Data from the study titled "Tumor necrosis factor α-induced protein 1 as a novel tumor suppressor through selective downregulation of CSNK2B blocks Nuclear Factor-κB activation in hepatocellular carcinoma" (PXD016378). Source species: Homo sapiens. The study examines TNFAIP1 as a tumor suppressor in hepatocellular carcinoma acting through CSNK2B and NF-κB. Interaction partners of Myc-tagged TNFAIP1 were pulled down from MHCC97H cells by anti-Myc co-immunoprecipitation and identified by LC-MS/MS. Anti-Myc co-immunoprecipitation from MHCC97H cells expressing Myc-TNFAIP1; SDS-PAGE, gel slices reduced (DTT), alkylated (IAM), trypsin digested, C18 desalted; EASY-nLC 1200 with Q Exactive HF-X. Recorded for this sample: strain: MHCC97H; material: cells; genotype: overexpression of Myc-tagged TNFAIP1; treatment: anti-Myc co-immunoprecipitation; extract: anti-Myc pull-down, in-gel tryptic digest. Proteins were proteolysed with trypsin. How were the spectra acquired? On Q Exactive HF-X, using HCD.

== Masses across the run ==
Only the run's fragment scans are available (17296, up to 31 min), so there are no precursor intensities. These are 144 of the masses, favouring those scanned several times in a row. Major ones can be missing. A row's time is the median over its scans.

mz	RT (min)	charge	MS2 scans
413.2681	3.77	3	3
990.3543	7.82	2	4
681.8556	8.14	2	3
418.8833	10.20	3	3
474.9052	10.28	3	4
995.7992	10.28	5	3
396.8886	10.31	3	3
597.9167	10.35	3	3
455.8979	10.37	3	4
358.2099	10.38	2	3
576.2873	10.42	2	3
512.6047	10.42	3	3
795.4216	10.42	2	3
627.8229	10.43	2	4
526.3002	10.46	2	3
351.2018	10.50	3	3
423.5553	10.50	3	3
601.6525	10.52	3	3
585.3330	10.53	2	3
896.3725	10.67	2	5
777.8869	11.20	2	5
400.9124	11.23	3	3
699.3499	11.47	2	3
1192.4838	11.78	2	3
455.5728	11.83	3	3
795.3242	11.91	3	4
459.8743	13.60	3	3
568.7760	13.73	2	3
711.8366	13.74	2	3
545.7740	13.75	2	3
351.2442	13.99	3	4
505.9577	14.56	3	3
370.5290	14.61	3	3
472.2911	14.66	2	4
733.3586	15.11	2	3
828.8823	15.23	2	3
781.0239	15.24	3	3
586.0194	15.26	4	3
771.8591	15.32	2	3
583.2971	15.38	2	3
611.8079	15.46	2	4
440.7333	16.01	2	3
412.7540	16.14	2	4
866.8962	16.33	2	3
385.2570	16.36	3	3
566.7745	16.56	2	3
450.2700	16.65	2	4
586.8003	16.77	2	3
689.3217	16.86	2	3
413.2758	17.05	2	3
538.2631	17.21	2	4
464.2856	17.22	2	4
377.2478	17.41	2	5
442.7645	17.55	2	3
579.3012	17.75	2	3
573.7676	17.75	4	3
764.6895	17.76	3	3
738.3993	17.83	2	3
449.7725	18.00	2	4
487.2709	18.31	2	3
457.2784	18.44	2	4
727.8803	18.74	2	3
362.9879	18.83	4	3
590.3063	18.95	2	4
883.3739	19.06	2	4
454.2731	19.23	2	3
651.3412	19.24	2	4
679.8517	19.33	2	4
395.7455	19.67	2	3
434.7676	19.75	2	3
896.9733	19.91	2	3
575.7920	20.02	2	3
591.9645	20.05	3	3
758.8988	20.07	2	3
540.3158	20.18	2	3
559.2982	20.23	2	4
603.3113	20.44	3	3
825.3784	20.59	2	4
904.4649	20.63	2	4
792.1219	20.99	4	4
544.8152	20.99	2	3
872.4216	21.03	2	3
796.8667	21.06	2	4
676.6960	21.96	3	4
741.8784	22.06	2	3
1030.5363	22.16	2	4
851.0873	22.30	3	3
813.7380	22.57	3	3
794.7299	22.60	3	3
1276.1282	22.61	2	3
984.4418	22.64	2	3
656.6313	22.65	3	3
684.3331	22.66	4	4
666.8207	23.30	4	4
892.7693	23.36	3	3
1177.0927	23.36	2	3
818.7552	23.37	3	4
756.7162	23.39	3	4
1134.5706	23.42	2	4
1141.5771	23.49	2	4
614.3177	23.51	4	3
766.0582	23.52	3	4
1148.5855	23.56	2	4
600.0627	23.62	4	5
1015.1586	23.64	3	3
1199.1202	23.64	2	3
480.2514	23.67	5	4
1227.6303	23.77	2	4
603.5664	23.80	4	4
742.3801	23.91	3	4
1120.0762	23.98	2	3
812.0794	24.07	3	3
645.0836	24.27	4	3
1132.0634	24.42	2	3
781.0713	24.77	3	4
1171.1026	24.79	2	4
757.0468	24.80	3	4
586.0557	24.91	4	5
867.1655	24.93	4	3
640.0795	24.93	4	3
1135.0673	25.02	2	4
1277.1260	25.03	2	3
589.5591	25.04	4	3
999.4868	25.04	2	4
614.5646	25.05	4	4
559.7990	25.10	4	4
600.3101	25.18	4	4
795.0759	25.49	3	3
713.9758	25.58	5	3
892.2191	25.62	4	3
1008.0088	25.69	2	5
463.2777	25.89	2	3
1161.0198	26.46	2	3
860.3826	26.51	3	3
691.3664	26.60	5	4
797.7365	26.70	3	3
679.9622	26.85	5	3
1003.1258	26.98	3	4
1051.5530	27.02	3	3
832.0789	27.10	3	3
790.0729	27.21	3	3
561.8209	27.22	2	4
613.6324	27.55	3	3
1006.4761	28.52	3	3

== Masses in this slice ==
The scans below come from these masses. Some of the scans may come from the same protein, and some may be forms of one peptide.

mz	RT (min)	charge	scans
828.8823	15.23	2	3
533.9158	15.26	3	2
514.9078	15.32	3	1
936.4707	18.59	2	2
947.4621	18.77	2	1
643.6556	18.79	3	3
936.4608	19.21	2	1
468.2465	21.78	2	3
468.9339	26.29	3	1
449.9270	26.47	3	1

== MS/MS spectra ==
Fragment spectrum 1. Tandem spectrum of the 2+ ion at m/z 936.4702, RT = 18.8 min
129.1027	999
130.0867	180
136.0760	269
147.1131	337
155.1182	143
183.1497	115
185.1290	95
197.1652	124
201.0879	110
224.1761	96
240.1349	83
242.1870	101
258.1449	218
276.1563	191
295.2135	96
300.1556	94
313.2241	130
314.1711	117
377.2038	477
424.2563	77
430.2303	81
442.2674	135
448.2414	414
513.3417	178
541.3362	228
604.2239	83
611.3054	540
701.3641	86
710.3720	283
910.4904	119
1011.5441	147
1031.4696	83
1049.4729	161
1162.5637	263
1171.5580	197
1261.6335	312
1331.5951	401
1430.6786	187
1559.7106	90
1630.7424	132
Call: KIAEVC(cam)C(cam)TSIVYATEK
Estimated probability: 0.50
Not ruled out: KLAEVC(cam)C(cam)TSIVYATEK, 0.50
These differ only by I and L, which have the same mass.
From: BTB/POZ domain-containing adapter for CUL3-mediated RhoA degradation protein 2 (TNFAIP1, Q13829) (or a close relative)
Annotation (first sequence):
mz,ion
147.1131,y1
276.1563,y2
377.2038,y3
448.2414,y4
611.3054,y5
710.3720,y6
910.4904,y8
1011.5441,y9
1331.5951,y11
1430.6786,y12
1559.7106,y13
1630.7424,y14
242.1870,b2
313.2241,b3
442.2674,b4
541.3362,b5
701.3641,b6
1049.4729,b9
1162.5637,b10
1261.6335,b11
129.1027,y1-H2O
130.0867,y1-NH3
258.1449,y2-H2O
430.2303,y4-H2O
224.1761,b2-H2O
295.2135,b3-H2O
424.2563,b4-H2O
1031.4696,b9-H2O
513.3417,a5
185.1290,internal IA
201.0879,internal AE
300.1556,internal AEV
314.1711,internal IAE
136.0760,immonium Y

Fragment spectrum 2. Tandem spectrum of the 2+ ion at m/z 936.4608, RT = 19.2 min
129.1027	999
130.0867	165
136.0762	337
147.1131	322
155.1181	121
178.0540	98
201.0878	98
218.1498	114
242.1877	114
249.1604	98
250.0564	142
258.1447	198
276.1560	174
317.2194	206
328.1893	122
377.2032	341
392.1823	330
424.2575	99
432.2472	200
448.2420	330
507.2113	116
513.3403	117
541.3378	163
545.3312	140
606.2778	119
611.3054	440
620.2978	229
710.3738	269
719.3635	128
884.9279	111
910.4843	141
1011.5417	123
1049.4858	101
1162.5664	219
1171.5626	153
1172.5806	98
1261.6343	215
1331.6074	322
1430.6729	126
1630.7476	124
Call: KIAEVC(cam)C(cam)TSIVYATEK
Estimated probability: 0.45
Not ruled out: KLAEVC(cam)C(cam)TSIVYATEK, 0.45
These differ only by I and L, which have the same mass.
From: BTB/POZ domain-containing adapter for CUL3-mediated RhoA degradation protein 2 (TNFAIP1, Q13829) (or a close relative)
Annotation (first sequence):
mz,ion
147.1131,y1
276.1560,y2
377.2032,y3
448.2420,y4
611.3054,y5
710.3738,y6
910.4843,y8
1011.5417,y9
1171.5626,y10
1331.6074,y11
1430.6729,y12
1630.7476,y14
242.1877,b2
541.3378,b5
1049.4858,b9
1162.5664,b10
1261.6343,b11
129.1027,y1-H2O
130.0867,y1-NH3
258.1447,y2-H2O
424.2575,b4-H2O
513.3403,a5
201.0878,internal AE
136.0762,immonium Y

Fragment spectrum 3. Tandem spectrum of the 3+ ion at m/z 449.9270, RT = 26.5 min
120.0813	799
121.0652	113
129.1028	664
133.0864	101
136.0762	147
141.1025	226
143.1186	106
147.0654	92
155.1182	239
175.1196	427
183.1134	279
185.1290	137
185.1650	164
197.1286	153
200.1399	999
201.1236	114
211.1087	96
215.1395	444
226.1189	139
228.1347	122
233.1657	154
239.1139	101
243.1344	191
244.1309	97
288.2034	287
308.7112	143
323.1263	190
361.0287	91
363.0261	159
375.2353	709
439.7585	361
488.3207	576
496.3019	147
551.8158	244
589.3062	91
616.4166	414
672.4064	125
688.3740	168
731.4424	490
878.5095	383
Call: NIELFDKLSLR
Estimated probability: 0.99
Not ruled out: -
From: BTB/POZ domain-containing adapter for CUL3-mediated RhoA degradation protein 2 (TNFAIP1, Q13829) (or a close relative)
Annotation:
mz,ion
175.1196,y1
288.2034,y2
375.2353,y3
488.3207,y4
616.4166,y5
308.7112,y5++
731.4424,y6
878.5095,y7
439.7585,y7++
496.3019,y8++
228.1347,b2
551.8158,y9-H2O++
211.1087,b2-NH3
200.1399,a2
183.1134,internal LS-H2O
201.1236,internal LS
215.1395,internal IE-CO
243.1344,internal IE
244.1309,internal DK
120.0813,immonium F

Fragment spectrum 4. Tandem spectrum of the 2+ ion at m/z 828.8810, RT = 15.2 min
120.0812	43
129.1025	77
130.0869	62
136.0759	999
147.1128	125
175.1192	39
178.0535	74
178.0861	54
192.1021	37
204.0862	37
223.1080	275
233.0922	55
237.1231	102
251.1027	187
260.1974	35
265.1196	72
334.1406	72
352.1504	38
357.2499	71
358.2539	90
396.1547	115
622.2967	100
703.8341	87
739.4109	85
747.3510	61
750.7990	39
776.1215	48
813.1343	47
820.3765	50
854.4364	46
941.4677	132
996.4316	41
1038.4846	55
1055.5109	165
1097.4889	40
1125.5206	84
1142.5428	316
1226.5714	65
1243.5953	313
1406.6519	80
Call: YSYTSNSDDHLLKN
Estimated probability: 0.99
Not ruled out: -
From: BTB/POZ domain-containing adapter for CUL3-mediated RhoA degradation protein 2 (TNFAIP1, Q13829)
Annotation:
mz,ion
739.4109,y6
854.4364,y7
941.4677,y8
1055.5109,y9
1142.5428,y10
1243.5953,y11
622.2967,y11++
1406.6519,y12
703.8341,y12++
747.3510,y13++
251.1027,b2
1038.4846,y9-NH3
1125.5206,y10-NH3
1226.5714,y11-NH3
233.0922,b2-H2O
396.1547,b3-H2O
223.1080,a2
237.1231,internal YT-CO
265.1196,internal YT
334.1406,internal SYT-H2O
352.1504,internal SYT
136.0759,immonium Y

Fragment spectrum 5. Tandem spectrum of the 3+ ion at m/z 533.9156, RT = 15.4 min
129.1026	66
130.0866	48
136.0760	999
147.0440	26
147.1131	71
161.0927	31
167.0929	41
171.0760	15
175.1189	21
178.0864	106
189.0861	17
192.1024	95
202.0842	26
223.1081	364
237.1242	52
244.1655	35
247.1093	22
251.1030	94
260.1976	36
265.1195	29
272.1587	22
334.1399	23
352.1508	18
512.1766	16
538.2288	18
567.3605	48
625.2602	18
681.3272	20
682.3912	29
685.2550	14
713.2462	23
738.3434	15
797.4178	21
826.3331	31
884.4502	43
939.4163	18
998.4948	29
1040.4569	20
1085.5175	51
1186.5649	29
Against scan 4, this peptide measures about 57.02 Da lighter. Shared peaks include scan 4's b2. Moved by the same mass: scan 4's y6 to 682.3912 (y5 here), y7 to 797.4178 (y6 here), y8 to 884.4502 (y7 here), y9 to 998.4948 (y8 here), y10 to 1085.5175 (y9 here).
Call: YSYTSNSDDH(cam)LLK
Estimated probability: 0.70
Not ruled out: -
From: BTB/POZ domain-containing adapter for CUL3-mediated RhoA degradation protein 2 (TNFAIP1, Q13829), if the peptide is right
Annotation:
mz,ion
147.1131,y1
260.1976,y2
567.3605,y4
682.3912,y5
797.4178,y6
884.4502,y7
998.4948,y8
1085.5175,y9
1186.5649,y10
251.1030,b2
129.1026,y1-H2O
130.0866,y1-NH3
223.1081,a2
161.0927,internal TS-CO
171.0760,internal TS-H2O
189.0861,internal TS
202.0842,internal SN
237.1242,internal YT-CO
247.1093,internal YT-H2O
265.1195,internal YT
334.1399,internal SYT-H2O
352.1508,internal SYT
512.1766,internal SDDH(cam)
538.2288,internal DDH(cam)L
136.0760,immonium Y

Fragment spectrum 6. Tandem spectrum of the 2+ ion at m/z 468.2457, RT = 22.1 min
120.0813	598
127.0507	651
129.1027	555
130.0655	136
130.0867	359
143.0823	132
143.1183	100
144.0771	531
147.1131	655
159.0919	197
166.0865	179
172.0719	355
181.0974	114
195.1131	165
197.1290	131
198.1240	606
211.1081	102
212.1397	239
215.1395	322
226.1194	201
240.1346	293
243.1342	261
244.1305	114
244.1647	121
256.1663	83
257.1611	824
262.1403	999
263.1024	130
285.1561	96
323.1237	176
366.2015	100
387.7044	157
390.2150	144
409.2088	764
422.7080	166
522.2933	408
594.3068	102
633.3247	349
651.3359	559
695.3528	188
Call: (cam)-NIELFDK
Estimated probability: 0.90
Not ruled out: -
From: BTB/POZ domain-containing adapter for CUL3-mediated RhoA degradation protein 2 (TNFAIP1, Q13829) (or a close relative)
Annotation:
mz,ion
147.1131,y1
262.1403,y2
409.2088,y3
522.2933,y4
651.3359,y5
172.0719,b1
285.1561,b2
129.1027,y1-H2O
130.0867,y1-NH3
244.1305,y2-H2O
633.3247,y5-H2O
144.0771,a1
257.1611,a2
215.1395,internal IE-CO
243.1342,internal IE
263.1024,internal FD
120.0813,immonium F

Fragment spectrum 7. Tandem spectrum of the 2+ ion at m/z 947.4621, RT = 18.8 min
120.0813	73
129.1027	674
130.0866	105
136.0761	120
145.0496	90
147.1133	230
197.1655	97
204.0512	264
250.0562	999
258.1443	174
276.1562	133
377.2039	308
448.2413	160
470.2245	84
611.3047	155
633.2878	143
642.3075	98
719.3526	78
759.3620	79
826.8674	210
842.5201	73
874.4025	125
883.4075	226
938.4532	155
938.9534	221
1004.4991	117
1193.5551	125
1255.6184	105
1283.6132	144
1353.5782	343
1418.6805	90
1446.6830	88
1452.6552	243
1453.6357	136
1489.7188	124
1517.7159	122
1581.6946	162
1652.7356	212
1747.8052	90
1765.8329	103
Call: none found

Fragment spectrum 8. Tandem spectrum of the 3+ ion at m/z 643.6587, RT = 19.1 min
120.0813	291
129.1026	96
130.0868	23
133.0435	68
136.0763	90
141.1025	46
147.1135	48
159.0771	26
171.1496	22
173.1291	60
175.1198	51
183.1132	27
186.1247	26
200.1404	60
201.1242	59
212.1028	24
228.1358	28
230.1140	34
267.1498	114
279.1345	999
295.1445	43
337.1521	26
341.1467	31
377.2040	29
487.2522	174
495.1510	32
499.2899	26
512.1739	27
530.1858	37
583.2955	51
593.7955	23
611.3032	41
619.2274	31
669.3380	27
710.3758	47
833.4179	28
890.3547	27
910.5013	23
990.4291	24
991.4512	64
Call: (cam)-KIAEVC(cam)C(cam)TSIVYATEK
Estimated probability: 0.20
Not ruled out: K(cam)IAEVC(cam)C(cam)TSIVYATEK, 0.05; KIAE(cam)VC(cam)C(cam)TSIVYATEK, 0.05; KLAE(cam)VC(cam)C(cam)TSIVYATEK, 0.05
From: BTB/POZ domain-containing adapter for CUL3-mediated RhoA degradation protein 2 (TNFAIP1, Q13829) (or a close relative), if the peptide is right
Annotation (first sequence):
mz,ion
147.1135,y1
377.2040,y3
611.3032,y5
710.3758,y6
910.5013,y8
186.1247,b1
499.2899,b4
129.1026,y1-H2O
130.0868,y1-NH3
141.1025,b2-H2O++
133.0435,immonium C(cam)
136.0763,immonium Y

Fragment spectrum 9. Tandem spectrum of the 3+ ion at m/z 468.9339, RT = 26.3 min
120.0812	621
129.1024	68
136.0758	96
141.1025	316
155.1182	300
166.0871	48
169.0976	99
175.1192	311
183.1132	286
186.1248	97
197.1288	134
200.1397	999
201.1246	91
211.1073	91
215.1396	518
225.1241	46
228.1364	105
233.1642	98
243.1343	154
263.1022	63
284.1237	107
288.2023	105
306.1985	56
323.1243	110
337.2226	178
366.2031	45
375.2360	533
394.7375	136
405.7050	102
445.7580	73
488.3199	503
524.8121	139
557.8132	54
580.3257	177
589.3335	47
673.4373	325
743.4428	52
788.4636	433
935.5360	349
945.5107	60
Relative to scan 3, the neutral mass is about 57.02 Da heavier. Recurring here: scan 3's b2, y1, y2, y3 and y4. Moved by the same mass, divided by the ion's charge: that scan's y5 to 673.4373, y5++ to 337.2226, y6 to 788.4636, y7 to 935.5360, y8++ to 524.8121.
Call: NIELFDK(cam)LSLR
Estimated probability: 0.90
Not ruled out: -
From: BTB/POZ domain-containing adapter for CUL3-mediated RhoA degradation protein 2 (TNFAIP1, Q13829) (or a close relative)
Annotation:
mz,ion
175.1192,y1
288.2023,y2
375.2360,y3
488.3199,y4
673.4373,y5
337.2226,y5++
788.4636,y6
394.7375,y6++
935.5360,y7
524.8121,y8++
589.3335,y9++
228.1364,b2
580.3257,y9-H2O++
211.1073,b2-NH3
200.1397,a2
183.1132,internal LS-H2O
201.1246,internal LS
215.1396,internal IE-CO
225.1241,internal IE-H2O
243.1343,internal IE
263.1022,internal FD
120.0812,immonium F

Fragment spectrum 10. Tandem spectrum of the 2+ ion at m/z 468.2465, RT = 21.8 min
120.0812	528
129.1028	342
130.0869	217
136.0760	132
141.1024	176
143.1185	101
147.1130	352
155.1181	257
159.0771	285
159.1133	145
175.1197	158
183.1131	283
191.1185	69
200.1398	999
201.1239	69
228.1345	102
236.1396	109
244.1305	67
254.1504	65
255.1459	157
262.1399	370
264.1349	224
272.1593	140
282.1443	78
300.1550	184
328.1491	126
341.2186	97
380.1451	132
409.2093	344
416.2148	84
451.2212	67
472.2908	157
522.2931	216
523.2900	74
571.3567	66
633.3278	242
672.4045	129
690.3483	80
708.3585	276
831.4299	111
Same precursor as scan 6 and at about the same time. A modification may sit on another residue here, which would move the fragments between the two sites. Recurring here: that scan's y1, y2, y3 and y4.
Call: NIE(cam)LFDK
Estimated probability: 0.90
Not ruled out: -
From: BTB/POZ domain-containing adapter for CUL3-mediated RhoA degradation protein 2 (TNFAIP1, Q13829) (or a close relative)
Annotation:
mz,ion
147.1130,y1
262.1399,y2
409.2093,y3
522.2931,y4
708.3585,y5
228.1345,b2
129.1028,y1-H2O
130.0869,y1-NH3
244.1305,y2-H2O
690.3483,y5-H2O
200.1398,a2
272.1593,internal IE(cam)-CO
282.1443,internal IE(cam)-H2O
300.1550,internal IE(cam)
120.0812,immonium F

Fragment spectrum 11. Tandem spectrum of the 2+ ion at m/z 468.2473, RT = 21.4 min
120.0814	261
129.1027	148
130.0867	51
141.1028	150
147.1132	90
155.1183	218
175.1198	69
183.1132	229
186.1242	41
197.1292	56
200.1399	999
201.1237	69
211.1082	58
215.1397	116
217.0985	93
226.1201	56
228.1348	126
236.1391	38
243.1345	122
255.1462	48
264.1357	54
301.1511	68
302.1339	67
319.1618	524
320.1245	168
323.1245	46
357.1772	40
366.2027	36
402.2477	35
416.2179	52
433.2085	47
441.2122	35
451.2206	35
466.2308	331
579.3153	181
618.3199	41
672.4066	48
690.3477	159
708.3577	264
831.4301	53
Same precursor as scan 10 and at about the same time. A modification may sit on another residue here, which would move the fragments between the two sites. Shared peaks include that scan's b2, y1 and y5.
Call: NIELFD(cam)K
Estimated probability: 0.90
Not ruled out: -
From: BTB/POZ domain-containing adapter for CUL3-mediated RhoA degradation protein 2 (TNFAIP1, Q13829) (or a close relative)
Annotation:
mz,ion
147.1132,y1
319.1618,y2
466.2308,y3
579.3153,y4
708.3577,y5
228.1348,b2
357.1772,b3
129.1027,y1-H2O
130.0867,y1-NH3
301.1511,y2-H2O
302.1339,y2-NH3
690.3477,y5-H2O
211.1082,b2-NH3
200.1399,a2
215.1397,internal IE-CO
243.1345,internal IE
320.1245,internal FD(cam)
433.2085,internal LFD(cam)
120.0814,immonium F

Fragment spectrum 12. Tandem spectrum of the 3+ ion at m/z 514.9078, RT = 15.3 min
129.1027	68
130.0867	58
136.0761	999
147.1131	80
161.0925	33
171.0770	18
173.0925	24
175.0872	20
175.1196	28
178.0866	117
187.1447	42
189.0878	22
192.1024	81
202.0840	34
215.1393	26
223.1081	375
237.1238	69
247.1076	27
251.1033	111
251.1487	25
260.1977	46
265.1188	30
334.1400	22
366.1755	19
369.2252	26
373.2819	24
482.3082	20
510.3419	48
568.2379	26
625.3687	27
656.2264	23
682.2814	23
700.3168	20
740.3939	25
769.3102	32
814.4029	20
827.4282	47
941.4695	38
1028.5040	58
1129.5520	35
Relative to scan 4, this peptide measures about 114.05 Da lighter. The peaks in common include that scan's b2. Moved by the same mass: that scan's y6 to 625.3687 (y5 here), y7 to 740.3939 (y6 here), y8 to 827.4282 (y7 here), y9 to 941.4695 (y8 here), y10 to 1028.5040 (y9 here).
Call: YSYTSNSDDHLLK
Estimated probability: 0.99
Not ruled out: -
From: BTB/POZ domain-containing adapter for CUL3-mediated RhoA degradation protein 2 (TNFAIP1, Q13829)
Annotation:
mz,ion
147.1131,y1
260.1977,y2
373.2819,y3
187.1447,y3++
510.3419,y4
625.3687,y5
740.3939,y6
827.4282,y7
941.4695,y8
1028.5040,y9
1129.5520,y10
251.1033,b2
129.1027,y1-H2O
130.0867,y1-NH3
223.1081,a2
161.0925,internal TS-CO
171.0770,internal TS-H2O
189.0878,internal TS
202.0840,internal SN
237.1238,internal YT-CO
247.1076,internal YT-H2O
251.1487,internal HL
265.1188,internal YT
366.1755,internal DHL
136.0761,immonium Y

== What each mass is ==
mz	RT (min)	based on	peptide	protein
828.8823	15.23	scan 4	YSYTSNSDDHLLKN	TNFAIP1
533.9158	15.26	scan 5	YSYTSNSDDH(cam)LLK (uncertain)	TNFAIP1, if the peptide is right
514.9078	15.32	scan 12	YSYTSNSDDHLLK	TNFAIP1
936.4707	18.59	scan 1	KIAEVC(cam)C(cam)TSIVYATEK (I or L uncertain)	TNFAIP1 (or a close relative)
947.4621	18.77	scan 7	no label	-
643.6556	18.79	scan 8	(cam)-KIAEVC(cam)C(cam)TSIVYATEK (only a guess)	TNFAIP1 (or a close relative), if the peptide is right
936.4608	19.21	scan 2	KIAEVC(cam)C(cam)TSIVYATEK (I or L uncertain)	TNFAIP1 (or a close relative)
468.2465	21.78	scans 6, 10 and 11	NIELFD(cam)K	TNFAIP1 (or a close relative)
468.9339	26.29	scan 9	NIELFDK(cam)LSLR	TNFAIP1 (or a close relative)
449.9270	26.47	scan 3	NIELFDKLSLR	TNFAIP1 (or a close relative)

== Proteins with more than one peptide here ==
- Scans 1, 2, 3, 4, 6, 9, 10, 11 and 12: 5 peptides of BTB/POZ domain-containing adapter for CUL3-mediated RhoA degradation protein 2 (TNFAIP1, Q13829). These scans cover residues 169-192 and 219-234 of its 316 residues. 3 of the peptides could also come from a close relative. Scans 5 and 8 may belong here too.